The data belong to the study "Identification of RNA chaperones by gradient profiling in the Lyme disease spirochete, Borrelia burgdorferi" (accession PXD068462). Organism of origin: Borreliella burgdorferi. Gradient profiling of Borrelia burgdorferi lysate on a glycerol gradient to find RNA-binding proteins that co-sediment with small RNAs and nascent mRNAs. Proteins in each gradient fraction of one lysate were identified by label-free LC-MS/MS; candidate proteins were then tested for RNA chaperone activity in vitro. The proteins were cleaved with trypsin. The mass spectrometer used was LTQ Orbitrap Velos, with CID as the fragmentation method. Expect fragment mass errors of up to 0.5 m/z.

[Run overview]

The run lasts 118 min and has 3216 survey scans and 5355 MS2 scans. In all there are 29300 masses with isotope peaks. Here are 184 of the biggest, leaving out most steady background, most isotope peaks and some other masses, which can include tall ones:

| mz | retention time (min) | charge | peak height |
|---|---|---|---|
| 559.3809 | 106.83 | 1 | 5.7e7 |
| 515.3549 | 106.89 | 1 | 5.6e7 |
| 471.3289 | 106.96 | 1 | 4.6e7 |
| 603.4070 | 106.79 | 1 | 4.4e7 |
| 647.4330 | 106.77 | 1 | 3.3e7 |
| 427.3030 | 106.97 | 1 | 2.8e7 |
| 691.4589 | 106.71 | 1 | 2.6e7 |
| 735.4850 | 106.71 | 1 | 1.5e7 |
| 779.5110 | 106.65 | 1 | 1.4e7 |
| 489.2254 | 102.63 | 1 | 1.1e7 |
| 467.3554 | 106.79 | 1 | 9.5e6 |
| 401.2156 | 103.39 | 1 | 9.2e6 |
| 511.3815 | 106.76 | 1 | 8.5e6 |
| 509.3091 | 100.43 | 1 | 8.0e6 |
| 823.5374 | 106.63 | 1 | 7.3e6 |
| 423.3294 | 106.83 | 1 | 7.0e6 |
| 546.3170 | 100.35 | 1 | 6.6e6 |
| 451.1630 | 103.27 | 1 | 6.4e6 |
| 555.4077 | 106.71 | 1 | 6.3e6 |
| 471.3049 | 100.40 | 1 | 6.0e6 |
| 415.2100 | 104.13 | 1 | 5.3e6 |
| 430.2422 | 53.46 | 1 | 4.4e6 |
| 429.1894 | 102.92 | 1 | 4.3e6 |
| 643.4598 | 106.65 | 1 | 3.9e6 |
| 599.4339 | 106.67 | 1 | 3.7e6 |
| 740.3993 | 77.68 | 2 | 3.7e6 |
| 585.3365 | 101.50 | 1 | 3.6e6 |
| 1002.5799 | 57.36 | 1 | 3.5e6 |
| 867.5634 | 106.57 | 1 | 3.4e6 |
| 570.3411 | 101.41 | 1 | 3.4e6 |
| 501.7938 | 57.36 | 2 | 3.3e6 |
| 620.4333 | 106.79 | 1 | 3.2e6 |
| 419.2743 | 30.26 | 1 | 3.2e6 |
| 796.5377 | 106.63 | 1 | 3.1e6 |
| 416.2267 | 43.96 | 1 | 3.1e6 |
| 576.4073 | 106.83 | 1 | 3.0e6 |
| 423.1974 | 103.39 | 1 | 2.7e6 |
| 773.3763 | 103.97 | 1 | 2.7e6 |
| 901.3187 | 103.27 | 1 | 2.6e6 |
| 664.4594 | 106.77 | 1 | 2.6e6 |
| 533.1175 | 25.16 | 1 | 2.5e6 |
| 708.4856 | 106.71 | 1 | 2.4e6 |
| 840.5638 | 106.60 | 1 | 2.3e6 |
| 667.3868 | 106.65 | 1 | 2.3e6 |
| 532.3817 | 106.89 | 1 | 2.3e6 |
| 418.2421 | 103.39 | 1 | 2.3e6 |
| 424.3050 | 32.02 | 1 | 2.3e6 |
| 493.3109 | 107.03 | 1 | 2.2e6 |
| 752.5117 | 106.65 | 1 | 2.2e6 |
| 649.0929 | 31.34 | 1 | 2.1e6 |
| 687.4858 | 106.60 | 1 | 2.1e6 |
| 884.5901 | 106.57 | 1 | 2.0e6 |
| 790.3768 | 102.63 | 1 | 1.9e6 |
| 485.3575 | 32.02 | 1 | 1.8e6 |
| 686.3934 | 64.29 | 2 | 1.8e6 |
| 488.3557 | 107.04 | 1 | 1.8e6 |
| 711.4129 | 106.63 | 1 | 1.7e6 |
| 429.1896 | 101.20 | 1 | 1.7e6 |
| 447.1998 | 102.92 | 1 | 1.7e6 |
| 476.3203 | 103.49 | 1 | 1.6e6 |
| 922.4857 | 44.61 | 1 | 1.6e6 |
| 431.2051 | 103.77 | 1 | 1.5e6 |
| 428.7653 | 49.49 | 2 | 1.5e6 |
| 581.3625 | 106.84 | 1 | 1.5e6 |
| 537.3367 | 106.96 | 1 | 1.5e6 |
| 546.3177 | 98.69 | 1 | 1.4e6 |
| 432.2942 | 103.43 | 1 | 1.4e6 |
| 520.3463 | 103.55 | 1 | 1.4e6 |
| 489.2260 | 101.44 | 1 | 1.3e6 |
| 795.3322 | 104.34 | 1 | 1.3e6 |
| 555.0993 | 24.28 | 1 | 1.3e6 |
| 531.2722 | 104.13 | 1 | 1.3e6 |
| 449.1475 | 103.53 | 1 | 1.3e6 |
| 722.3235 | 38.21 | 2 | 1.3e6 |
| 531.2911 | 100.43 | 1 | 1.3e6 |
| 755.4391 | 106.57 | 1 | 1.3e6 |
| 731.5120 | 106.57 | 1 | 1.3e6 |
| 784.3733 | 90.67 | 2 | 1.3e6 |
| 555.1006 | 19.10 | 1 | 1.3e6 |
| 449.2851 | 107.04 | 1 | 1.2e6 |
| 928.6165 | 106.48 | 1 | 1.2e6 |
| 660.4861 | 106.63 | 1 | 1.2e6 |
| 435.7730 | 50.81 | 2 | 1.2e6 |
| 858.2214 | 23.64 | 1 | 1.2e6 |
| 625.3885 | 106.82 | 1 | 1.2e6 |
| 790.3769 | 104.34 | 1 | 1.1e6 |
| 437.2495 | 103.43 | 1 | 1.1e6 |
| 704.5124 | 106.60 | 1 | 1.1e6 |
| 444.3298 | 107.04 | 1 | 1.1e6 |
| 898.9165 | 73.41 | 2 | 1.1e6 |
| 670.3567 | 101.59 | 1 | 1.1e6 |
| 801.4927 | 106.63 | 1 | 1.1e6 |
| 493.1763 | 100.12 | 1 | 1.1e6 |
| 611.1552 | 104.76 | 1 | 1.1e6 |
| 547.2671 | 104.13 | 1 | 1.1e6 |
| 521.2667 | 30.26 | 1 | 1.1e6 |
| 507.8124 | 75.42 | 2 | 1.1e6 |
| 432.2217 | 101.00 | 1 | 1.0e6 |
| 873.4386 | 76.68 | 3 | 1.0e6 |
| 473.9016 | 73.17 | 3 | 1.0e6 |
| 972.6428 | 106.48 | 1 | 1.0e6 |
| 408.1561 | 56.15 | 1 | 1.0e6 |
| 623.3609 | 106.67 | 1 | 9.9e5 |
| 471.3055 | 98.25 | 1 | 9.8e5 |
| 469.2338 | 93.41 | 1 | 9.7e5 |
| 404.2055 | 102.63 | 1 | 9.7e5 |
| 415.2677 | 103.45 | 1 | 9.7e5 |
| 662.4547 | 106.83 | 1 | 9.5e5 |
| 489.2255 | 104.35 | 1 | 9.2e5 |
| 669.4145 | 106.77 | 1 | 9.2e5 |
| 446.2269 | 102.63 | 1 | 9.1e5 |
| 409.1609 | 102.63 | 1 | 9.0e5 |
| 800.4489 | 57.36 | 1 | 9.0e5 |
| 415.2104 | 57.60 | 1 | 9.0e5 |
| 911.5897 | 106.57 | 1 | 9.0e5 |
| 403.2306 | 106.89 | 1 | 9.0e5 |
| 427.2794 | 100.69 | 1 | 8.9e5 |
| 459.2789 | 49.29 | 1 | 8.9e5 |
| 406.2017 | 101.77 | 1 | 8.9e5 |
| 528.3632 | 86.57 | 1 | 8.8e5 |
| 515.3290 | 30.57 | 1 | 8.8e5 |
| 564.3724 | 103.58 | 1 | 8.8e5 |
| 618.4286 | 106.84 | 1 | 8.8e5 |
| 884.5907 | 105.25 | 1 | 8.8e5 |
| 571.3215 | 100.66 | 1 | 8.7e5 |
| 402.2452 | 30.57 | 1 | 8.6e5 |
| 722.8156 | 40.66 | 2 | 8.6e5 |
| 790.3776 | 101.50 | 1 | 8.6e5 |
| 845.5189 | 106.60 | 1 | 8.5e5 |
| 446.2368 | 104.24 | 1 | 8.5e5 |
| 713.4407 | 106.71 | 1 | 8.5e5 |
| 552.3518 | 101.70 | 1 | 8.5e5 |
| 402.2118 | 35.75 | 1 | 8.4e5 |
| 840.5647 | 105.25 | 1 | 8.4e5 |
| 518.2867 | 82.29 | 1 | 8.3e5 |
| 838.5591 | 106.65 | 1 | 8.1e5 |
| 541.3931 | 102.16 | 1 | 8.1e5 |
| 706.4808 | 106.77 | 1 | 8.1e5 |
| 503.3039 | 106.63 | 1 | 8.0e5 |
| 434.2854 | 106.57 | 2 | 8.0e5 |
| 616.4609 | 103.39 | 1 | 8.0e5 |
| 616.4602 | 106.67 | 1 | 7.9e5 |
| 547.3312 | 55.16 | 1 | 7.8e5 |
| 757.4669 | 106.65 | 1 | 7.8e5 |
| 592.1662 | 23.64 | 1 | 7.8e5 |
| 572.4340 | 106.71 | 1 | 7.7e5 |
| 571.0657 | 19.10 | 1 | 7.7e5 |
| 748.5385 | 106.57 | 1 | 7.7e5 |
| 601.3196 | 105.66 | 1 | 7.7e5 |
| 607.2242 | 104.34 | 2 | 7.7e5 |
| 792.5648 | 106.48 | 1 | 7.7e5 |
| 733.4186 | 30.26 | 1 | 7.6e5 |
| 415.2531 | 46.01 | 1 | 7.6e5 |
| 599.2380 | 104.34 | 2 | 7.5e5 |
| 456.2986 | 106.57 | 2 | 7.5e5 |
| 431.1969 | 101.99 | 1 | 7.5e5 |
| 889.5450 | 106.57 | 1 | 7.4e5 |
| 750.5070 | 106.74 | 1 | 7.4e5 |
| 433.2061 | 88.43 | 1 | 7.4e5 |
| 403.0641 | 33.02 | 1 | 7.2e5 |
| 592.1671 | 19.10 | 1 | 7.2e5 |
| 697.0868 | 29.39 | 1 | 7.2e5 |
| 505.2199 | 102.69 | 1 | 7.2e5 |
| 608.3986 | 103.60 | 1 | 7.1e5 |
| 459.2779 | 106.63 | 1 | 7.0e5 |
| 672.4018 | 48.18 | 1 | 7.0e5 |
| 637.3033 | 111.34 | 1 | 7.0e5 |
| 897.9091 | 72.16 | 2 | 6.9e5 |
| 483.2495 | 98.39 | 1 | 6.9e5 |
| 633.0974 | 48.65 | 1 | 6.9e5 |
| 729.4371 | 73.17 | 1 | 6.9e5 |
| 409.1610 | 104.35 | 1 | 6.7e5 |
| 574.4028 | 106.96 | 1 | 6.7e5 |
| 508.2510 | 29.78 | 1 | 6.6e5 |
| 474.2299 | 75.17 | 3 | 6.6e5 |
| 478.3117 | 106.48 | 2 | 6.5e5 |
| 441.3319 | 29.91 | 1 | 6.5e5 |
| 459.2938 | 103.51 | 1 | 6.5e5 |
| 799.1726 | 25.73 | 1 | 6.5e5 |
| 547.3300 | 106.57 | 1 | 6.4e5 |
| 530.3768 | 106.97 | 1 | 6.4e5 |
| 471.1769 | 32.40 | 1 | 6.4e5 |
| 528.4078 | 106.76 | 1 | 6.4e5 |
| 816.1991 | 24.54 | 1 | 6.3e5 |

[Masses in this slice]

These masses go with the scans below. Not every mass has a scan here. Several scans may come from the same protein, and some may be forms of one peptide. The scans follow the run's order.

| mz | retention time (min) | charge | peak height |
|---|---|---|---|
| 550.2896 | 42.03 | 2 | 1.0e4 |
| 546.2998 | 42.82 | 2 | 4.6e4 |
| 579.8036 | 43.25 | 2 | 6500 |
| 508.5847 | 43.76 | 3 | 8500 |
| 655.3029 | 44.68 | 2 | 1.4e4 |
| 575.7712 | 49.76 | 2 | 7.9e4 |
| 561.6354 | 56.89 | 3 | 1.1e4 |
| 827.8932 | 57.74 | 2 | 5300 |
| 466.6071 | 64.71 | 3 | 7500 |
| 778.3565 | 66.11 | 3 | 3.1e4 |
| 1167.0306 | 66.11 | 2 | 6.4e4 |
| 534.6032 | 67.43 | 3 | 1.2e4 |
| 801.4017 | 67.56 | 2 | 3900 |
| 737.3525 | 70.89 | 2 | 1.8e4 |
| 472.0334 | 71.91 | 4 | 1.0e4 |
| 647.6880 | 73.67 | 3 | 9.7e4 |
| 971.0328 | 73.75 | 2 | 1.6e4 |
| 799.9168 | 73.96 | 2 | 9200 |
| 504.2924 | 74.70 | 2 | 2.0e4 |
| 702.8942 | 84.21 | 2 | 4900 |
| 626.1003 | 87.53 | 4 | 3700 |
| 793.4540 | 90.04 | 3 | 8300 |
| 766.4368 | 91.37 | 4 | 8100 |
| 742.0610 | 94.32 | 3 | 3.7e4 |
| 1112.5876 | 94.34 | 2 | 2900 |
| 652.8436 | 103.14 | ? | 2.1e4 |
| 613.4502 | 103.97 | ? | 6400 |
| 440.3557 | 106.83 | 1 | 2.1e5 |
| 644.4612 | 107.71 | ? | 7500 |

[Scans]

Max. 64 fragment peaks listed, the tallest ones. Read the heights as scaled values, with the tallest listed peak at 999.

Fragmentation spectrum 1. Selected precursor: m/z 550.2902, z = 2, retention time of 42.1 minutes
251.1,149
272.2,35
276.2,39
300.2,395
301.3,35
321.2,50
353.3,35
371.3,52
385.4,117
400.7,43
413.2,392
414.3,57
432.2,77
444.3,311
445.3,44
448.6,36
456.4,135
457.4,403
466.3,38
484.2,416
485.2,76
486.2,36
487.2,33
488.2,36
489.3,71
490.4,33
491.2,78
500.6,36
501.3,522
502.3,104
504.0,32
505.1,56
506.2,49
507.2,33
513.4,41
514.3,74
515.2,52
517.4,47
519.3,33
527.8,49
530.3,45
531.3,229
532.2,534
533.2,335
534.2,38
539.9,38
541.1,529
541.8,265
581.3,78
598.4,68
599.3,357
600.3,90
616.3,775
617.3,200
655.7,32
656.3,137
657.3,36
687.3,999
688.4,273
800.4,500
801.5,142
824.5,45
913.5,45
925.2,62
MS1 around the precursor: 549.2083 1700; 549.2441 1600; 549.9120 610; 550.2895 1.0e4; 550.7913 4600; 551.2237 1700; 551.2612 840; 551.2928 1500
Top candidate: GEIIADGPATR
Match confidence: 99%
Fragment annotation:
| m/z | ion |
|---|---|
| 251.1 | y5^2 |
| 272.2 | a3 |
| 276.2 | y2 |
| 300.2 | b3 |
| 385.4 | a4 |
| 400.7 | y8^2 |
| 413.2 | b4 |
| 414.3 | b4 M+1 |
| 444.3 | y4 |
| 445.3 | y4 M+1 |
| 457.4 | y9^2 |
| 466.3 | b5-H2O |
| 484.2 | b5 |
| 485.2 | b5 M+1 |
| 501.3 | y5 |
| 502.3 | y5 M+1 |
| 541.1 | precursor-H2O^2 |
| 581.3 | b6-H2O |
| 598.4 | y6-H2O |
| 599.3 | b6 |
| 600.3 | b6 M+1 |
| 616.3 | y6 |
| 617.3 | y6 M+1 |
| 656.3 | b7 |
| 657.3 | b7 M+1 |
| 687.3 | y7 |
| 688.4 | y7 M+1 |
| 800.4 | y8 |
| 801.5 | y8 M+1 |
| 824.5 | b9 |
| 913.5 | y9 |

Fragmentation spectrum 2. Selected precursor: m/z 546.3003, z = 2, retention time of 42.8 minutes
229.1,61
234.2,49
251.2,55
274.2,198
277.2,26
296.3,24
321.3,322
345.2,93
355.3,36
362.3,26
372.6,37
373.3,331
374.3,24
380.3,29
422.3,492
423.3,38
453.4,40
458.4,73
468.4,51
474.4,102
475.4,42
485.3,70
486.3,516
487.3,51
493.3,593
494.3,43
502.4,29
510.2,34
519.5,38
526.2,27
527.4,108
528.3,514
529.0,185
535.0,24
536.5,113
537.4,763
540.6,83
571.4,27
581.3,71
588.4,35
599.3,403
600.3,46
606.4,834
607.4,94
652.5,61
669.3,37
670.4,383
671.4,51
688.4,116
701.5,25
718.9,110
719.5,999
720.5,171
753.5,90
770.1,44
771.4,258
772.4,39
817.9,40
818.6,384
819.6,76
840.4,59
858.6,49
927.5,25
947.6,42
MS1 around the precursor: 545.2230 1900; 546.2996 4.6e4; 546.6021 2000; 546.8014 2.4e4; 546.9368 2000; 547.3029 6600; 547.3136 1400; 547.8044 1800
Top candidate: SGEVILATSSK
Match confidence: 99%
Fragment annotation:
| m/z | ion |
|---|---|
| 234.2 | y2 |
| 274.2 | b3 |
| 321.3 | y3 |
| 345.2 | a4 |
| 355.3 | b4-H2O |
| 373.3 | b4 |
| 374.3 | b4 M+1 |
| 422.3 | y4 |
| 423.3 | y4 M+1 |
| 458.4 | a5 |
| 468.4 | b5-H2O |
| 474.4 | y9^2 |
| 486.3 | b5 |
| 487.3 | b5 M+1 |
| 493.3 | y5 |
| 494.3 | y5 M+1 |
| 537.4 | precursor-H2O^2 |
| 571.4 | a6 |
| 581.3 | b6-H2O |
| 588.4 | y6-H2O |
| 599.3 | b6 |
| 600.3 | b6 M+1 |
| 606.4 | y6 |
| 607.4 | y6 M+1 |
| 652.5 | b7-H2O |
| 670.4 | b7 |
| 671.4 | b7 M+1 |
| 701.5 | y7-H2O |
| 719.5 | y7 |
| 720.5 | y7 M+1 |
| 753.5 | b8-H2O |
| 771.4 | b8 |
| 772.4 | b8 M+1 |
| 818.6 | y8 |
| 819.6 | y8 M+1 |
| 840.4 | b9-H2O |
| 858.6 | b9 |
| 927.5 | b10-H2O |
| 947.6 | y9 |

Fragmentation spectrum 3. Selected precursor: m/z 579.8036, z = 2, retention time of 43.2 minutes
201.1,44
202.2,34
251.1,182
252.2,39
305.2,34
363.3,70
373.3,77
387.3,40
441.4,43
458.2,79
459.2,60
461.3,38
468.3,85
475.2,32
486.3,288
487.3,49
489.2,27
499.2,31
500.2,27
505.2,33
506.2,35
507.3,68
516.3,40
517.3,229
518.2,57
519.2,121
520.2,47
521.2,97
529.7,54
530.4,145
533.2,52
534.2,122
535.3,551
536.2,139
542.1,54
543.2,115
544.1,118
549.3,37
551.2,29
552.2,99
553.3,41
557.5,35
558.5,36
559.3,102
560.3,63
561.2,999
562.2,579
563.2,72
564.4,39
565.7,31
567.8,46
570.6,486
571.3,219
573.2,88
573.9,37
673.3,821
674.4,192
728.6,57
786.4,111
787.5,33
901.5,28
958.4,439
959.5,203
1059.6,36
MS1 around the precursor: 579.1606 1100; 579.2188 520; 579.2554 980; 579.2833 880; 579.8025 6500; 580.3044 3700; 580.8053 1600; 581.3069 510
Top candidate: VTGDIPNVSEK
Match confidence: 99%
Fragment annotation:
| m/z | ion |
|---|---|
| 201.1 | b2 |
| 363.3 | y3 |
| 373.3 | b4 |
| 468.3 | b5-H2O |
| 486.3 | b5 |
| 487.3 | b5 M+1 |
| 521.2 | y10-H2O^2 |
| 530.4 | y10^2 |
| 559.3 | y5-NH3 |
| 570.6 | precursor-H2O^2 |
| 673.3 | y6 |
| 674.4 | y6 M+1 |
| 786.4 | y7 |
| 787.5 | y7 M+1 |
| 901.5 | y8 |
| 958.4 | y9 |
| 959.5 | y9 M+1 |
| 1059.6 | y10 |

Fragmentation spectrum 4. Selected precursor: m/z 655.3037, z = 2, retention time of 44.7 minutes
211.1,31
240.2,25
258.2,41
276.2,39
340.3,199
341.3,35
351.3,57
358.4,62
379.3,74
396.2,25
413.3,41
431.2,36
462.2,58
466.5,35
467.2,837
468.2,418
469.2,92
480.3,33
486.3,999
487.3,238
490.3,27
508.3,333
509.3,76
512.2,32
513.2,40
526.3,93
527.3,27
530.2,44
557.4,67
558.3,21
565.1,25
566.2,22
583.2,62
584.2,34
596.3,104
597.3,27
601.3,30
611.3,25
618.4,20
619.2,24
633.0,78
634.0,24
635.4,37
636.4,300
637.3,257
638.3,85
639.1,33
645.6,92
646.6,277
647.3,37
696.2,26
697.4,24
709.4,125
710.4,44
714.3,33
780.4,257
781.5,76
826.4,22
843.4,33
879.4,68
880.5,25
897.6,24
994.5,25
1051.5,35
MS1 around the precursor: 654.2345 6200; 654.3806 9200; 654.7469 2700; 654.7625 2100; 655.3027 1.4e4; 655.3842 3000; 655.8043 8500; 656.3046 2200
Top candidate: SGNGDVALEYER
Match confidence: 99%
Fragment annotation:
| m/z | ion |
|---|---|
| 431.2 | b5 |
| 467.2 | y3 |
| 512.2 | b6-H2O |
| 513.2 | b6-NH3 |
| 526.3 | y9^2 |
| 530.2 | b6 |
| 596.3 | y4 |
| 597.3 | y4 M+1 |
| 601.3 | b7 |
| 646.6 | precursor-H2O^2 |
| 696.2 | b8-H2O |
| 709.4 | y5 |
| 710.4 | y5 M+1 |
| 714.3 | b8 |
| 780.4 | y6 |
| 781.5 | y6 M+1 |
| 826.4 | b9-NH3 |
| 843.4 | b9 |
| 879.4 | y7 |
| 880.5 | y7 M+1 |
| 994.5 | y8 |
| 1051.5 | y9 |

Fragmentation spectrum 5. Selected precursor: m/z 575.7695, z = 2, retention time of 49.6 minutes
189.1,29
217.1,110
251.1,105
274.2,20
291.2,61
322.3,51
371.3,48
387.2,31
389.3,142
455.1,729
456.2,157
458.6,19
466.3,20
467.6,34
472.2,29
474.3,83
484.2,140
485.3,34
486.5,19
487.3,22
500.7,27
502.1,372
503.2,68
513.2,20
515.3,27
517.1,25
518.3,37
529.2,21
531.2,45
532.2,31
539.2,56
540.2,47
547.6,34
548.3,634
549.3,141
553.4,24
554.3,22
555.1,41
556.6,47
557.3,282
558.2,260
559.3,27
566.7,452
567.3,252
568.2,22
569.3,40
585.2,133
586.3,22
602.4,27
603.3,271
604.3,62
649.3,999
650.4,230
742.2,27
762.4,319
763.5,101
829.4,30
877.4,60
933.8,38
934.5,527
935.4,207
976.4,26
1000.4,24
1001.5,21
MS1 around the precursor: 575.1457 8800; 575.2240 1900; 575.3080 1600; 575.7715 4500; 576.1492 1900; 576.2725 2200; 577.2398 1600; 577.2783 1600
Top candidate: SEGDITPEFR
Match confidence: 99%
Fragment annotation:
| m/z | ion |
|---|---|
| 189.1 | a2 |
| 217.1 | b2 |
| 274.2 | b3 |
| 322.3 | y2 |
| 389.3 | b4 |
| 474.3 | a5 |
| 484.2 | b5-H2O |
| 485.3 | b5-H2O M+1 |
| 502.1 | b5 |
| 503.2 | b5 M+1 |
| 548.3 | y4 |
| 549.3 | y4 M+1 |
| 566.7 | precursor-H2O^2 |
| 585.2 | b6-H2O |
| 586.3 | b6-H2O M+1 |
| 603.3 | b6 |
| 604.3 | b6 M+1 |
| 649.3 | y5 |
| 650.4 | y5 M+1 |
| 762.4 | y6 |
| 763.5 | y6 M+1 |
| 829.4 | b8 |
| 877.4 | y7 |
| 934.5 | y8 |
| 935.4 | y8 M+1 |
| 976.4 | b9 |

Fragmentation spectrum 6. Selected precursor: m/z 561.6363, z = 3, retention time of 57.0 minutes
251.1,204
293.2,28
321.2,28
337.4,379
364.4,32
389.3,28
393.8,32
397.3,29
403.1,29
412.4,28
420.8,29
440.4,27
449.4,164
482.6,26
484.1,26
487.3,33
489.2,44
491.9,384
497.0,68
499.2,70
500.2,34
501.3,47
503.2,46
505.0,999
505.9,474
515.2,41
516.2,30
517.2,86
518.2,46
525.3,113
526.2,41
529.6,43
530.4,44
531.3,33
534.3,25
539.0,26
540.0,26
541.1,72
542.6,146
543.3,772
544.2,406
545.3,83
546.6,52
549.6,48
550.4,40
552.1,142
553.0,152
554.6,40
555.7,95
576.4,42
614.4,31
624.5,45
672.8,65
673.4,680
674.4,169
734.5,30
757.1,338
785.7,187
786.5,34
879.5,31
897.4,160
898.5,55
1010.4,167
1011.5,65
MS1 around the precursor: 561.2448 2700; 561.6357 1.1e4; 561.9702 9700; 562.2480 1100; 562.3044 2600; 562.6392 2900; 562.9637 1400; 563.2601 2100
Against scan 3, the neutral mass is about 524.29 Da heavier. Recurring here: that scan's y6 and y10^2. Shifted by that mass: scan 3's b4 to 897.4 (b9 here), b5 to 1010.4 (b10 here).
Top candidate: LGPEKVTGDIPNVSEK
Match confidence: 99%
Fragment annotation:
| m/z | ion |
|---|---|
| 337.4 | y6^2 |
| 397.3 | b4 |
| 449.4 | b9^2 |
| 505.0 | y14^3 |
| 525.3 | b5 |
| 526.2 | b5 M+1 |
| 530.4 | y10^2 |
| 555.7 | precursor-H2O^3 |
| 576.4 | y5 |
| 624.5 | b6 |
| 673.4 | y6 |
| 674.4 | y6 M+1 |
| 757.1 | y14^2 |
| 785.7 | y15^2 |
| 897.4 | b9 |
| 898.5 | b9 M+1 |
| 1010.4 | b10 |
| 1011.5 | b10 M+1 |

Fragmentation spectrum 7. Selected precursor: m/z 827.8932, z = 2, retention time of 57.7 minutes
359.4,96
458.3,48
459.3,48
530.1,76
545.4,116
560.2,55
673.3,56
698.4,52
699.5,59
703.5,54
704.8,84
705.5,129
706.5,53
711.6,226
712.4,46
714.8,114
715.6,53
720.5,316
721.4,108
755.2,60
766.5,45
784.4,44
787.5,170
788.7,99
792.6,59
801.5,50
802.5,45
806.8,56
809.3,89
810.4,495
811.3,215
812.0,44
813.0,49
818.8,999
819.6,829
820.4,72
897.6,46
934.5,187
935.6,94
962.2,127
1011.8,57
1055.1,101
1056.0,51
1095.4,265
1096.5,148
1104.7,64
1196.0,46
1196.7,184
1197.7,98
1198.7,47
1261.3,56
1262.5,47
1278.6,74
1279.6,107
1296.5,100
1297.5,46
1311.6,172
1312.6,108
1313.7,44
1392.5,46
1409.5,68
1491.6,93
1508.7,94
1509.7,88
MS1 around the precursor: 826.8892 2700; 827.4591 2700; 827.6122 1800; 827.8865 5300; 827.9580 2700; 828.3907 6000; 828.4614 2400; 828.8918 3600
Top candidate: TNQDTC[Carbamidomethyl]FN[Deamidated]QSVLVK
Match confidence: 70%
Alternatives: TNQDTC[Carbamidomethyl]FNQ[Deamidated]SVLVK, probability 10%
Fragment annotation, assuming the first:
| m/z | ion |
|---|---|
| 359.4 | y3 |
| 458.3 | y4 |
| 459.3 | b4 |
| 545.4 | y5 |
| 560.2 | b5 |
| 673.3 | y6 |
| 703.5 | b6-NH3 |
| 711.6 | y12-H2O^2 |
| 720.5 | b6 or y12^2 |
| 818.8 | precursor-H2O^2 |
| 1095.4 | y9 |
| 1096.5 | y9 M+1 |
| 1196.7 | y10 |
| 1278.6 | b11-H2O |
| 1279.6 | b11-NH3 |
| 1296.5 | b11 |
| 1297.5 | b11 M+1 |
| 1311.6 | y11 |
| 1312.6 | y11 M+1 |
| 1409.5 | b12 |
| 1491.6 | b13-NH3 |
| 1508.7 | b13 |
| 1509.7 | b13 M+1 |

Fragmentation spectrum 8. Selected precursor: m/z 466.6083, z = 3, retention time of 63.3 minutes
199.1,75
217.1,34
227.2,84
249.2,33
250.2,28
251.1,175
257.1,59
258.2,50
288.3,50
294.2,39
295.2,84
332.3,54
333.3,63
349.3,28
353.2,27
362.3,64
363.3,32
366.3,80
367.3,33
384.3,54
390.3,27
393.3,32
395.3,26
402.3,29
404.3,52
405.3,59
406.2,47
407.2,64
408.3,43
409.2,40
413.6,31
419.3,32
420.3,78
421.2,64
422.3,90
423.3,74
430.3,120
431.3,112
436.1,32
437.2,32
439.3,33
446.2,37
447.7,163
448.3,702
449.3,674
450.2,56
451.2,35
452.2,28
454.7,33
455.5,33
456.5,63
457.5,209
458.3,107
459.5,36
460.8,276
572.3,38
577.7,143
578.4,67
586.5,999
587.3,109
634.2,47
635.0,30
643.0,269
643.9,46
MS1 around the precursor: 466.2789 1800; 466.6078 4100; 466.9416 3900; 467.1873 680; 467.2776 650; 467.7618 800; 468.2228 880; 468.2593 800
Top candidate: ILNKLDENGIIR
Match confidence: 98%
Fragment annotation:
| m/z | ion |
|---|---|
| 227.2 | b2 |
| 288.3 | y2 |
| 460.8 | precursor-H2O^3 |
| 572.3 | y5 |
| 586.5 | y10^2 |
| 643.0 | y11^2 |

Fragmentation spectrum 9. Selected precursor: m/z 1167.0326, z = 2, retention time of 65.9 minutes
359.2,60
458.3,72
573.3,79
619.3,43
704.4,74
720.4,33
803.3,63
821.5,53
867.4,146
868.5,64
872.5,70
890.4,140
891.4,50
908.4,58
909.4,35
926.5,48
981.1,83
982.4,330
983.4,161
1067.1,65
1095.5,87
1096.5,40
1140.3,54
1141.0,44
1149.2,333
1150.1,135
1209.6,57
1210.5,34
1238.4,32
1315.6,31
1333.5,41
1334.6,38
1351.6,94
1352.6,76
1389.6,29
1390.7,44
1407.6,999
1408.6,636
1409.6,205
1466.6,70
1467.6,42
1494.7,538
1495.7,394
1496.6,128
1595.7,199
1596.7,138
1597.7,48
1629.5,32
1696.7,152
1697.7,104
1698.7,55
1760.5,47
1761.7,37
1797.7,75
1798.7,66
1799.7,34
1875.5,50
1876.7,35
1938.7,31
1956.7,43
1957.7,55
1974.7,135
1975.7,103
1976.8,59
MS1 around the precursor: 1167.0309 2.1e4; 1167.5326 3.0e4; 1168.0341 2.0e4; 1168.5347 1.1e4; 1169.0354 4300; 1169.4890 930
Top candidate: ISGDYTTTSPTNIDYMDVSPR
Match confidence: 99%
Fragment annotation:
| m/z | ion |
|---|---|
| 359.2 | y3 |
| 458.3 | y4 |
| 573.3 | y5 |
| 619.3 | b6-H2O |
| 704.4 | y6 |
| 720.4 | b7-H2O |
| 867.4 | y7 |
| 868.5 | y7 M+1 |
| 890.4 | y16-H2O^2 |
| 908.4 | b9-H2O |
| 926.5 | b9 |
| 981.1 | y17^2 |
| 982.4 | y8 |
| 983.4 | y8 M+1 |
| 1067.1 | y19^2 |
| 1095.5 | y9 |
| 1209.6 | y10 |
| 1238.4 | b12 |
| 1333.5 | b13-H2O |
| 1351.6 | b13 |
| 1352.6 | b13 M+1 |
| 1389.6 | y12-H2O |
| 1390.7 | y12-NH3 |
| 1407.6 | y12 |
| 1408.6 | y12 M+1 |
| 1466.6 | b14 |
| 1467.6 | b14 M+1 |
| 1494.7 | y13 |
| 1495.7 | y13 M+1 |
| 1595.7 | y14 |
| 1596.7 | y14 M+1 |
| 1696.7 | y15 |
| 1697.7 | y15 M+1 |
| 1797.7 | y16 |
| 1798.7 | y16 M+1 |
| 1956.7 | b18-H2O |
| 1974.7 | b18 |
| 1975.7 | b18 M+1 |

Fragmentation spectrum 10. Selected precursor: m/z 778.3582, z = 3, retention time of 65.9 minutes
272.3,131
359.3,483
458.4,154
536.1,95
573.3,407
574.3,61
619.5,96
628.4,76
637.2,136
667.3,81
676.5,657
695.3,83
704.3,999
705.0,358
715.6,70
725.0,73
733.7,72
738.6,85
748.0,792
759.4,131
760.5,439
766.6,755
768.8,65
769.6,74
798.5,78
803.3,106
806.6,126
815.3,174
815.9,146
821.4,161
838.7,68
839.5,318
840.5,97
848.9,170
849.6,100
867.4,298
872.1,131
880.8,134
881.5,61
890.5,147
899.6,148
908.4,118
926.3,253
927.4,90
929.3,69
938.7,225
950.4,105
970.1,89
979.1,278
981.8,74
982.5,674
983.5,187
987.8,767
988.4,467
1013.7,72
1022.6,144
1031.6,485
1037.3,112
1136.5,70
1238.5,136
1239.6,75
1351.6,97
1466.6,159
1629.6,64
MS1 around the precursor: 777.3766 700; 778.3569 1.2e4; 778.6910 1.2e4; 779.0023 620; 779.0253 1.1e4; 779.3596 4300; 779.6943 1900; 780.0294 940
Same neutral mass as scan 9, at another charge and at about the same time. The peaks in common include scan 9's b13, b14, y3, y4, y5, y6, y7 and y8.
Top candidate: ISGDYTTTSPTNIDYMDVSPR
Match confidence: 99%
Fragment annotation:
| m/z | ion |
|---|---|
| 272.3 | y2 |
| 359.3 | y3 |
| 458.4 | y4 |
| 536.1 | b5 |
| 573.3 | y5 |
| 574.3 | y5 M+1 |
| 637.2 | b6 |
| 667.3 | b13-H2O^2 |
| 676.5 | b13^2 |
| 704.3 | y6 |
| 725.0 | b14-H2O^2 |
| 733.7 | b14^2 |
| 748.0 | y13^2 |
| 798.5 | y14^2 |
| 806.6 | b15-H2O^2 |
| 815.3 | b15^2 |
| 821.4 | b8-H2O |
| 839.5 | b8 |
| 840.5 | b8 M+1 |
| 848.9 | y15^2 |
| 867.4 | y7 |
| 872.1 | b16-H2O^2 |
| 880.8 | b16^2 |
| 890.5 | y16-H2O^2 |
| 899.6 | y16^2 |
| 908.4 | b9-H2O |
| 926.3 | b9 |
| 927.4 | b9 M+1 |
| 929.3 | b17-H2O^2 |
| 938.7 | b17^2 |
| 979.1 | b18-H2O^2 |
| 982.5 | y8 |
| 983.5 | y8 M+1 |
| 987.8 | b18^2 |
| 1022.6 | b19-H2O^2 |
| 1031.6 | b19^2 |
| 1238.5 | b12 |
| 1239.6 | b12 M+1 |
| 1351.6 | b13 |
| 1466.6 | b14 |
| 1629.6 | b15 |

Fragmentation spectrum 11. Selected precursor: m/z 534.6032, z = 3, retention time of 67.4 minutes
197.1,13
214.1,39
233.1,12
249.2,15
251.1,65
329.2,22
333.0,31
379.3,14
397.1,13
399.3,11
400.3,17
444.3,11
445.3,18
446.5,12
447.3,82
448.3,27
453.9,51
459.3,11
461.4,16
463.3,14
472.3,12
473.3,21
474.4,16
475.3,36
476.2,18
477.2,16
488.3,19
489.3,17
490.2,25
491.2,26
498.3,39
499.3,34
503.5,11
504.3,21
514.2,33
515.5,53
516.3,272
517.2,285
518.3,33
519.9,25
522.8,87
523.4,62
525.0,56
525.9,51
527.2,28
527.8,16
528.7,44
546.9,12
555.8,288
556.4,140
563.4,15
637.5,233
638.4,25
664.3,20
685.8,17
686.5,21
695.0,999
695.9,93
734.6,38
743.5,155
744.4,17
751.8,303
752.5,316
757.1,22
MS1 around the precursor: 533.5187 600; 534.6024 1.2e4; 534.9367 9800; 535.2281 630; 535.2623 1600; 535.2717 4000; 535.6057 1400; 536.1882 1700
Top candidate: VNDYGFLETPYRK
Match confidence: 99%
Fragment annotation:
| m/z | ion |
|---|---|
| 214.1 | b2 |
| 329.2 | b3 |
| 453.9 | y7^2 |
| 475.3 | b4-NH3 |
| 527.2 | y8^2 |
| 555.8 | y9^2 |
| 637.5 | y10^2 |
| 695.0 | y11^2 |
| 751.8 | y12^2 |

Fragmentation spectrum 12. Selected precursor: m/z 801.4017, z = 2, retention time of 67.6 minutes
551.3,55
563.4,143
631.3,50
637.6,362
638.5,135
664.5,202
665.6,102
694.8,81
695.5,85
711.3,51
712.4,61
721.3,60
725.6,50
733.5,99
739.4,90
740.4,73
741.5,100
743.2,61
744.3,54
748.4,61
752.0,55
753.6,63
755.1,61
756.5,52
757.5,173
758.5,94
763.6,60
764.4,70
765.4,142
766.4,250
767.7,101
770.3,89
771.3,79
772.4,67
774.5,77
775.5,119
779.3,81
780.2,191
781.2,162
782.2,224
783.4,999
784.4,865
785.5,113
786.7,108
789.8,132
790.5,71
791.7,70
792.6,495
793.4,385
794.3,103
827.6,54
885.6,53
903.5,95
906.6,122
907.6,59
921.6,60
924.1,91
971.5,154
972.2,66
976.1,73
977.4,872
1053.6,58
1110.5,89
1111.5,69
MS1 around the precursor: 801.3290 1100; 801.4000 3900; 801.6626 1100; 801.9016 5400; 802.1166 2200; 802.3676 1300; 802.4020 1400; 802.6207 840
Top candidate: VNDYGFLETPYRK
Match confidence: 99%
Fragment annotation:
| m/z | ion |
|---|---|
| 563.4 | y4 |
| 637.6 | y10^2 |
| 664.5 | y5 |
| 665.6 | y5 M+1 |
| 775.5 | y6-H2O |
| 792.6 | precursor-H2O^2 |
| 906.6 | y7 |
| 907.6 | y7 M+1 |
| 921.6 | b8-NH3 |
| 1053.6 | y8 |
| 1110.5 | y9 |
| 1111.5 | y9 M+1 |

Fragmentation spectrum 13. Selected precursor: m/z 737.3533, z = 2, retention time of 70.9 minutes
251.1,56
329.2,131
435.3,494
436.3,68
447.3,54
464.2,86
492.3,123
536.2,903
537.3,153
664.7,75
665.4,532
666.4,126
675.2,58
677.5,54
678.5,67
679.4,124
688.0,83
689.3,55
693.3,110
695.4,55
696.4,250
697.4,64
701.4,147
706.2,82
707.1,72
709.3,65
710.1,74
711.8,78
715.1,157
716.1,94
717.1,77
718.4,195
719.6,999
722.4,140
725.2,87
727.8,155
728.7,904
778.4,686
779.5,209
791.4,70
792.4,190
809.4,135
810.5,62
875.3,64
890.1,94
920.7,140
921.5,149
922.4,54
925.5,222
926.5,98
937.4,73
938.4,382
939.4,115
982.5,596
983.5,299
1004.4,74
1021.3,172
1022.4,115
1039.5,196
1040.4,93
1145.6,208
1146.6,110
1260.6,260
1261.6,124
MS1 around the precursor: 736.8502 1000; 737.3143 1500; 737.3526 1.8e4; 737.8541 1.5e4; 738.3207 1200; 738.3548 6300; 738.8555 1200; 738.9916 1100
Relative to scan 12, this peptide measures about 128.10 Da lighter. Moved by the same mass: scan 12's y4 to 435.3 (y3 here), y5 to 536.2 (y4 here), y7 to 778.4 (y6 here), y8 to 925.5 (y7 here), y9 to 982.5 (y8 here).
Top candidate: VNDYGFLETPYR
Match confidence: 99%
Fragment annotation:
| m/z | ion |
|---|---|
| 329.2 | b3 |
| 435.3 | y3 |
| 436.3 | y3 M+1 |
| 464.2 | a4 |
| 492.3 | b4 |
| 536.2 | y4 |
| 537.3 | y4 M+1 |
| 665.4 | y5 |
| 666.4 | y5 M+1 |
| 688.0 | y11^2 |
| 696.4 | b6 |
| 697.4 | b6 M+1 |
| 728.7 | precursor-H2O^2 |
| 778.4 | y6 |
| 779.5 | y6 M+1 |
| 791.4 | b7-H2O |
| 792.4 | b7-NH3 |
| 809.4 | b7 |
| 810.5 | b7 M+1 |
| 921.5 | b8-NH3 |
| 922.4 | b8-NH3 M+1 |
| 925.5 | y7 |
| 926.5 | y7 M+1 |
| 938.4 | b8 |
| 939.4 | b8 M+1 |
| 982.5 | y8 |
| 983.5 | y8 M+1 |
| 1039.5 | b9 |
| 1040.4 | b9 M+1 |
| 1145.6 | y9 |
| 1146.6 | y9 M+1 |
| 1260.6 | y10 |
| 1261.6 | y10 M+1 |

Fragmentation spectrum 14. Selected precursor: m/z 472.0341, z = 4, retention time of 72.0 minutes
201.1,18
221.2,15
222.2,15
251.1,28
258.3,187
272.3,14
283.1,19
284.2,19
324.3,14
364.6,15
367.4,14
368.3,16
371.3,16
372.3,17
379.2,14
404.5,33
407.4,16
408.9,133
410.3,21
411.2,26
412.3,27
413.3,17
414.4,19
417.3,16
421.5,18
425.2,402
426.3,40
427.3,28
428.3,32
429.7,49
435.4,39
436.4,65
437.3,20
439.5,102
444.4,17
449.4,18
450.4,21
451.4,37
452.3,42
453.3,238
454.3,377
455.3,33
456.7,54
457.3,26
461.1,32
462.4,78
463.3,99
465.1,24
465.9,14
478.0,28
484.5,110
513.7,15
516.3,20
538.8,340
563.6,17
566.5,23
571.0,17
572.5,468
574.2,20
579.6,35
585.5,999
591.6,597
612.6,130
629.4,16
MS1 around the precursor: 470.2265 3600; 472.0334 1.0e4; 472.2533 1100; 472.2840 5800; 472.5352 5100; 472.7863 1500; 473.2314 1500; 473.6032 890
Top candidate: IGTYVKPGDILVGKVTPK
Match confidence: 99%
Fragment annotation:
| m/z | ion |
|---|---|
| 408.9 | b8^2 or y12^3 |
| 435.4 | b4 |
| 478.0 | y9^2 |
| 484.5 | y14^3 |
| 538.8 | y15^3 |
| 572.5 | y5 or y16^3 |
| 579.6 | b11^2 |
| 591.6 | y17^3 |
| 612.6 | y12^2 |

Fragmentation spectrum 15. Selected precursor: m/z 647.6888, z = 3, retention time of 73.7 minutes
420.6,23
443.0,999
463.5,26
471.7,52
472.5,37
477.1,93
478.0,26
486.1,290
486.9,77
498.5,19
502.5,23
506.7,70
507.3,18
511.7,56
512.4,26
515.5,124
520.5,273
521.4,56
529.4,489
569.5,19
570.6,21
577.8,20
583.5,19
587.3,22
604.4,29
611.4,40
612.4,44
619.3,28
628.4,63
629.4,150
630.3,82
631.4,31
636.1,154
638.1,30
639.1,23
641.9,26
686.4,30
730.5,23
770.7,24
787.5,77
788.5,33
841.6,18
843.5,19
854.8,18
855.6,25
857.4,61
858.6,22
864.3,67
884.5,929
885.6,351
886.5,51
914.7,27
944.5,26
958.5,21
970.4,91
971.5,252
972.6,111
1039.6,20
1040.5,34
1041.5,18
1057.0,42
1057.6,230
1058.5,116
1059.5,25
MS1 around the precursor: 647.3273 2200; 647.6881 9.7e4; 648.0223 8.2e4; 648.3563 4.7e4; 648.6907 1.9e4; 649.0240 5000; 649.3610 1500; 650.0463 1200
Top candidate: ITKEDVGNLSPGVEEILK
Match confidence: 99%
Fragment annotation:
| m/z | ion |
|---|---|
| 443.0 | y8^2 |
| 486.1 | b9^2 or y9^2 |
| 520.5 | b10-H2O^2 |
| 529.4 | b10^2 |
| 587.3 | b5 |
| 628.4 | y12^2 |
| 686.4 | b6 |
| 730.5 | y6 |
| 787.5 | y7 |
| 788.5 | y7 M+1 |
| 857.4 | b8 |
| 884.5 | y8 |
| 885.6 | y8 M+1 |
| 970.4 | b9 |
| 971.5 | y9 |
| 972.6 | y9 M+1 |
| 1057.6 | b10 |
| 1058.5 | b10 M+1 |

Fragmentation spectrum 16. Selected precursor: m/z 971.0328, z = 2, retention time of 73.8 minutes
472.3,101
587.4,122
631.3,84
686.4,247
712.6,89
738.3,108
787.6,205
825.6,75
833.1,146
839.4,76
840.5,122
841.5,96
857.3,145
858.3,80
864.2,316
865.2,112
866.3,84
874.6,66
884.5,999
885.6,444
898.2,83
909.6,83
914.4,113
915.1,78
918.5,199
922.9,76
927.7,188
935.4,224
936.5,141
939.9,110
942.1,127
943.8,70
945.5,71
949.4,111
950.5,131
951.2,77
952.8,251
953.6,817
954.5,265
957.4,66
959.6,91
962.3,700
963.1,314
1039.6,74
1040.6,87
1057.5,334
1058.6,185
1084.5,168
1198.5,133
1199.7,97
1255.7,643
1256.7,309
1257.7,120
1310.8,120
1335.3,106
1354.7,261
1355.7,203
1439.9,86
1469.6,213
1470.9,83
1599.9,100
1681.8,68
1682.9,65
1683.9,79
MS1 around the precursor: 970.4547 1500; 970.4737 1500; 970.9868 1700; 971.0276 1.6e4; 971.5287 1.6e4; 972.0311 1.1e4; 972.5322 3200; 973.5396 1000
Same neutral mass as scan 15, in a different charge state and at about the same time. The peaks in common include that scan's b5, b6, b8, b10, y7 and y8.
Top candidate: ITKEDVGNLSPGVEEILK
Match confidence: 99%
Fragment annotation:
| m/z | ion |
|---|---|
| 472.3 | b4 |
| 587.4 | b5 |
| 631.3 | y5 |
| 686.4 | b6 |
| 787.6 | y7 |
| 839.4 | b8-H2O |
| 840.5 | b8-NH3 |
| 857.3 | b8 |
| 858.3 | b8 M+1 |
| 864.2 | y16^2 |
| 884.5 | y8 |
| 885.6 | y8 M+1 |
| 898.2 | b17^2 |
| 962.3 | precursor-H2O^2 |
| 1039.6 | b10-H2O |
| 1040.6 | b10-NH3 |
| 1057.5 | b10 |
| 1058.6 | b10 M+1 |
| 1084.5 | y10 |
| 1198.5 | y11 |
| 1199.7 | y11 M+1 |
| 1255.7 | y12 |
| 1256.7 | y12 M+1 |
| 1310.8 | b13 |
| 1354.7 | y13 |
| 1355.7 | y13 M+1 |
| 1439.9 | b14 |
| 1469.6 | y14 |
| 1681.8 | b16 |
| 1682.9 | b16 M+1 |

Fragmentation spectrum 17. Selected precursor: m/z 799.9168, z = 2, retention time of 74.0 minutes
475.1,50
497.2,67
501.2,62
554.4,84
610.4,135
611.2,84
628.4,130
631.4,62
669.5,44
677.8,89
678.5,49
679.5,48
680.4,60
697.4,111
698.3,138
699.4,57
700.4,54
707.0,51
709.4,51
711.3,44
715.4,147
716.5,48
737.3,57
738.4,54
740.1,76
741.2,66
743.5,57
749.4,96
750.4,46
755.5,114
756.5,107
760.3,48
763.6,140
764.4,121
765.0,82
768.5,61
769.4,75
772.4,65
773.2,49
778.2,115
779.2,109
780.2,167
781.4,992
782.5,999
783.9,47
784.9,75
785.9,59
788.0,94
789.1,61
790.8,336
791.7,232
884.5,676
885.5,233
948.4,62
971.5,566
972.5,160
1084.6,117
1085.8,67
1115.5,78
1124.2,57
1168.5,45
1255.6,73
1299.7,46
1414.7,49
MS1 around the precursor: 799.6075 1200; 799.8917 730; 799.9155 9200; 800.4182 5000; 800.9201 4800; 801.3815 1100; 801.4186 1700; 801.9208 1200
Relative to scan 15, the neutral mass is about 342.23 Da lighter. The peaks in common include scan 15's y8 and y9. Shifted by that mass: scan 15's b10 to 715.4 (b7 here).
Top candidate: EDVGNLSPGVEEILK
Match confidence: 90%
Fragment annotation:
| m/z | ion |
|---|---|
| 497.2 | b5-H2O |
| 610.4 | b6-H2O |
| 628.4 | b6 or y12^2 |
| 631.4 | y5 |
| 677.8 | y13^2 |
| 697.4 | b7-H2O |
| 698.3 | b7-NH3 |
| 699.4 | b7-NH3 M+1 |
| 715.4 | b7 |
| 716.5 | b7 M+1 |
| 769.4 | y7-H2O |
| 790.8 | precursor-H2O^2 |
| 884.5 | y8 |
| 885.5 | y8 M+1 |
| 971.5 | y9 |
| 972.5 | y9 M+1 |
| 1084.6 | y10 |
| 1085.8 | y10 M+1 |
| 1255.6 | y12 |

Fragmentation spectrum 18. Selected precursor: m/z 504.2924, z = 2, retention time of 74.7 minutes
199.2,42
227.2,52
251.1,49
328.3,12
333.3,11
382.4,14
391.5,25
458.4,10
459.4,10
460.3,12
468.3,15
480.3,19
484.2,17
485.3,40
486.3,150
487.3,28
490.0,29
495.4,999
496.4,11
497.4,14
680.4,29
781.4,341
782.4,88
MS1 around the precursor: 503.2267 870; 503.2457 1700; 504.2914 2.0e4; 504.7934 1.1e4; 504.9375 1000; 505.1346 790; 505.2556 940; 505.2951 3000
Top candidate: LLTSIFGEK
Match confidence: 98%
Fragment annotation:
| m/z | ion |
|---|---|
| 199.2 | a2 |
| 227.2 | b2 |
| 391.5 | y7^2 |
| 495.4 | precursor-H2O^2 |
| 680.4 | y6 |
| 781.4 | y7 |
| 782.4 | y7 M+1 |

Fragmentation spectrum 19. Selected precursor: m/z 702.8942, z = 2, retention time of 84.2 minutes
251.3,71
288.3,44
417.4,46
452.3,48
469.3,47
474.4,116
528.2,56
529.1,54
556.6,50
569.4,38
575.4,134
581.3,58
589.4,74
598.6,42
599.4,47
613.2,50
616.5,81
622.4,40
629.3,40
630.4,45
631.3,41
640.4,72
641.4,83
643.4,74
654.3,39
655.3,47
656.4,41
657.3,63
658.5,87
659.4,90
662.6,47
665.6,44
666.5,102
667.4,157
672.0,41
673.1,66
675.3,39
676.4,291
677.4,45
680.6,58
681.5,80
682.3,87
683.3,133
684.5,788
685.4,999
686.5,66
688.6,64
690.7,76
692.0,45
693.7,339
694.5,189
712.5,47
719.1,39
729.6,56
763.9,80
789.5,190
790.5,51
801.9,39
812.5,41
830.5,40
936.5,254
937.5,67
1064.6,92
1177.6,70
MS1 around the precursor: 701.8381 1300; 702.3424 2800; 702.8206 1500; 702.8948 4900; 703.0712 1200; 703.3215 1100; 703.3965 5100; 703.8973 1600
Top candidate: LNLQFLTTGEIR
Match confidence: 99%
Fragment annotation:
| m/z | ion |
|---|---|
| 288.3 | y2 |
| 417.4 | y3 |
| 452.3 | b4-NH3 |
| 469.3 | b4 |
| 474.4 | y4 |
| 575.4 | y5 |
| 589.4 | y10^2 |
| 599.4 | b5-NH3 |
| 616.5 | b5 |
| 659.4 | y6-NH3 |
| 676.4 | y6 |
| 677.4 | y6 M+1 |
| 693.7 | precursor-H2O^2 |
| 712.5 | b6-NH3 |
| 729.6 | b6 |
| 789.5 | y7 |
| 790.5 | y7 M+1 |
| 812.5 | b7-H2O |
| 830.5 | b7 |
| 936.5 | y8 |
| 937.5 | y8 M+1 |
| 1064.6 | y9 |
| 1177.6 | y10 |

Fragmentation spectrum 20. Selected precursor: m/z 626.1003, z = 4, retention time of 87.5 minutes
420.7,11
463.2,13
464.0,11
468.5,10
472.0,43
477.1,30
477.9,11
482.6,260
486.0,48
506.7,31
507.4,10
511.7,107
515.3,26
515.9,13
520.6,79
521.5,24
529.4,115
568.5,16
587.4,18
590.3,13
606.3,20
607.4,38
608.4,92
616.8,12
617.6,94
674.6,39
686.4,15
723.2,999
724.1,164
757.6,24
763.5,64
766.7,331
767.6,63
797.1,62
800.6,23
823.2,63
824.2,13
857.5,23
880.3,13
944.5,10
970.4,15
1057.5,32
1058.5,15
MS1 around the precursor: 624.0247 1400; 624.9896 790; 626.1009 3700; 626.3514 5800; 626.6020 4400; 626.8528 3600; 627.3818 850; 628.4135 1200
Against scan 15, this peptide measures about 560.33 Da heavier. Shared peaks include scan 15's b8, b10 and b10^2. Moved by the same mass, divided by the ion's charge: scan 15's y8^2 to 723.2 (y13^2 here).
Top candidate: ITKEDVGNLSPGVEEILKVYVAK
Match confidence: 99%
Fragment annotation:
| m/z | ion |
|---|---|
| 482.6 | y13^3 |
| 486.0 | b9^2 |
| 511.7 | y14^3 |
| 529.4 | b10^2 |
| 723.2 | y13^2 |
| 766.7 | y14^2 |
| 823.2 | y15^2 |
| 857.5 | b8 |
| 1057.5 | b10 |
| 1058.5 | b10 M+1 |

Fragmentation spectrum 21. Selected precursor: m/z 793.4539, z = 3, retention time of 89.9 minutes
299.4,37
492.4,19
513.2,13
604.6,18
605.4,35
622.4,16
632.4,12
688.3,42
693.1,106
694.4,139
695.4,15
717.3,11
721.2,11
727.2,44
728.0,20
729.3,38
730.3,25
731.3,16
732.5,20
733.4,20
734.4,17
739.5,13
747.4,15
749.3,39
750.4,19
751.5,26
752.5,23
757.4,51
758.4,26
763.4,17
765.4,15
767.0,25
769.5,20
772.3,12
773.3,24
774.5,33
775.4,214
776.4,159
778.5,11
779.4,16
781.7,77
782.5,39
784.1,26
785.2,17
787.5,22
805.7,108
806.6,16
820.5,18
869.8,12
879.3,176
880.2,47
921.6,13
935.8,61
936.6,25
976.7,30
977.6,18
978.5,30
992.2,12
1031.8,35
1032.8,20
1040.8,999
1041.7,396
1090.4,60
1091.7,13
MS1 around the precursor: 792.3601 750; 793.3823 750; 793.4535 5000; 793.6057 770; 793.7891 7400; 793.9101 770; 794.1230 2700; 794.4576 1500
Top candidate: QAVPLLFPKPPIVGTGMESVVAK
Match confidence: 99%
Fragment annotation:
| m/z | ion |
|---|---|
| 605.4 | b6-NH3 |
| 693.1 | y14^2 |
| 694.4 | y20^3 |
| 751.5 | b7-H2O |
| 805.7 | y16^2 |
| 879.3 | y17^2 |
| 935.8 | y18^2 |
| 976.7 | b9-H2O |
| 977.6 | b9-H2O M+1 |
| 978.5 | y10 |
| 1040.8 | y20^2 |
| 1090.4 | y21^2 |

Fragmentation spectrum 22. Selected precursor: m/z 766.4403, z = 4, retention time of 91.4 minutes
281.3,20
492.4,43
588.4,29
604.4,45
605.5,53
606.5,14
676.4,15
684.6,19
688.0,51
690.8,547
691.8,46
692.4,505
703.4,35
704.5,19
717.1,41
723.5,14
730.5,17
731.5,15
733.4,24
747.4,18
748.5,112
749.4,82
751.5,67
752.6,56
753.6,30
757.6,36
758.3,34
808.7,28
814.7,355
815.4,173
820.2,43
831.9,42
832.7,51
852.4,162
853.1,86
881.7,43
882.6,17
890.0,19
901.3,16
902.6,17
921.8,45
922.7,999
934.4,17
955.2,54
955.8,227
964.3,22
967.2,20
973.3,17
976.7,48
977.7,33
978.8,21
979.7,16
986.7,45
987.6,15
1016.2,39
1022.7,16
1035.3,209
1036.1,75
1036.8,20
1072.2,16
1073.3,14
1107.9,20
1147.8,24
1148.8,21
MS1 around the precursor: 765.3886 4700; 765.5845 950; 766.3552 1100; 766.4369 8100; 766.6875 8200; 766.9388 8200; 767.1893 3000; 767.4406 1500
Top candidate: QAVPLLFPKPPIVGTGMESVVAKDSGVVVK
Match confidence: 99%
Fragment annotation:
| m/z | ion |
|---|---|
| 588.4 | y6 |
| 604.4 | b6-H2O |
| 605.5 | b6-NH3 |
| 606.5 | b6-NH3 M+1 |
| 690.8 | y21^3 |
| 703.4 | y7 |
| 704.5 | y7 M+1 |
| 751.5 | b7-H2O |
| 814.7 | y24^3 |
| 831.9 | y17^2 |
| 852.4 | y25^3 |
| 881.7 | y18^2 |
| 976.7 | b9-H2O |
| 977.7 | b9-H2O M+1 |
| 986.7 | y20^2 |
| 1035.3 | y21^2 |
| 1147.8 | y23^2 |

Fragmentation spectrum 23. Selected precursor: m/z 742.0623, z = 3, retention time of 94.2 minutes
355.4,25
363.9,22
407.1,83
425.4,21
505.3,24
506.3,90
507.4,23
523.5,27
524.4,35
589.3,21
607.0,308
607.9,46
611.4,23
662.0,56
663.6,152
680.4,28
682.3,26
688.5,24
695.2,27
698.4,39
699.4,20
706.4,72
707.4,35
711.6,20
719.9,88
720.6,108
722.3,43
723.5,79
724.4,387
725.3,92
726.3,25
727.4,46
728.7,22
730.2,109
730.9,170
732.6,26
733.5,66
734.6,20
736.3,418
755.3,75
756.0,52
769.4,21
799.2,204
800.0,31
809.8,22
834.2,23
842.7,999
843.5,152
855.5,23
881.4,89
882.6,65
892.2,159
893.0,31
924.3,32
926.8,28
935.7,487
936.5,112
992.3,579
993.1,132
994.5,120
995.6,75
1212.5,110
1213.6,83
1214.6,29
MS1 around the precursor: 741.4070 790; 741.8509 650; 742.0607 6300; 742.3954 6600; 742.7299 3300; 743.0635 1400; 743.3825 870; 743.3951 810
Top candidate: QLISVSSALIPFLEHNDANR
Match confidence: 99%
Fragment annotation:
| m/z | ion |
|---|---|
| 355.4 | b3 |
| 524.4 | b5-NH3 |
| 589.3 | y5 |
| 607.0 | y10^2 |
| 611.4 | b6-NH3 |
| 663.6 | y11^2 |
| 698.4 | b7-NH3 |
| 699.4 | b7-NH3 M+1 |
| 719.9 | y12^2 |
| 736.3 | precursor-H2O^3 |
| 755.3 | y13^2 |
| 769.4 | b8-NH3 |
| 799.2 | y14^2 |
| 842.7 | y15^2 |
| 855.5 | y7 |
| 881.4 | b9-H2O |
| 882.6 | b9-H2O M+1 |
| 892.2 | y16^2 |
| 935.7 | y17^2 |
| 992.3 | y18^2 |
| 994.5 | b10-H2O |
| 1212.5 | y10 |
| 1213.6 | y10 M+1 |

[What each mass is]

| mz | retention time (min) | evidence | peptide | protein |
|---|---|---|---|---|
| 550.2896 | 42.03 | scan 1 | GEIIADGPATR | rpoB |
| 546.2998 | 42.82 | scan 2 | SGEVILATSSK | rpoB |
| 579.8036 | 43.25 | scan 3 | VTGDIPNVSEK | rpoB |
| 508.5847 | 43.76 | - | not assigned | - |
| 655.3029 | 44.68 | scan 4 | SGNGDVALEYER | rpoB |
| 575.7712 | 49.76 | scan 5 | SEGDITPEFR | rpoB |
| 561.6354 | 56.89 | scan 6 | LGPEKVTGDIPNVSEK | rpoB |
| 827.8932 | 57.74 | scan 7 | TNQDTC[Carbamidomethyl]FN[Deamidated]QSVLVK (uncertain) | rpoB, if the peptide is right |
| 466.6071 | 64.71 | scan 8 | ILNKLDENGIIR | rpoB |
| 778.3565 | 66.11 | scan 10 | ISGDYTTTSPTNIDYMDVSPR | rpoB |
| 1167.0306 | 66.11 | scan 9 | ISGDYTTTSPTNIDYMDVSPR | rpoB |
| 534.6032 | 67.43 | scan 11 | VNDYGFLETPYRK | rpoB |
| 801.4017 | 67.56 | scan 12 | VNDYGFLETPYRK | rpoB |
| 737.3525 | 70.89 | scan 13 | VNDYGFLETPYR | rpoB |
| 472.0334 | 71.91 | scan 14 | IGTYVKPGDILVGKVTPK | rpoB |
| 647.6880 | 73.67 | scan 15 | ITKEDVGNLSPGVEEILK | rpoB |
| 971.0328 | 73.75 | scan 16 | ITKEDVGNLSPGVEEILK | rpoB |
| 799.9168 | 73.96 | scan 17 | EDVGNLSPGVEEILK | rpoB |
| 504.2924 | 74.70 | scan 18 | LLTSIFGEK | rpoB |
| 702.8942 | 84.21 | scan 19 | LNLQFLTTGEIR | rpoB |
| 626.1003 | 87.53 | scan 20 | ITKEDVGNLSPGVEEILKVYVAK | rpoB |
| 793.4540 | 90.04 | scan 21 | QAVPLLFPKPPIVGTGMESVVAK | rpoB |
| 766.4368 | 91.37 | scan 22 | QAVPLLFPKPPIVGTGMESVVAKDSGVVVK | rpoB |
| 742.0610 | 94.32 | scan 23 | QLISVSSALIPFLEHNDANR | rpoB |
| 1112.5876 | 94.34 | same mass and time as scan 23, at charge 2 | QLISVSSALIPFLEHNDANR | rpoB |
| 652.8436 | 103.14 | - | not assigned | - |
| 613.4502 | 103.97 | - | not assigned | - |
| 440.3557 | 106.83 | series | probably an ethoxylated polymer, one of a series 44.026 Da apart in neutral mass | - |
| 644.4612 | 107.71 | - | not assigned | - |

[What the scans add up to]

- Scans 1, 2, 3, 4, 5, 6, 8, 9, 10, 11, 12, 13, 14, 15, 16, 17, 18, 19, 20, 21, 22 and 23: 19 peptides of DNA-directed RNA polymerase subunit beta (rpoB, Q59191). These scans cover residues 61-72, 102-113, 533-545, 590-630, 640-669, 673-683, 729-739, 794-858 and 883-905 of its 1155 residues. Scan 7 may belong here too.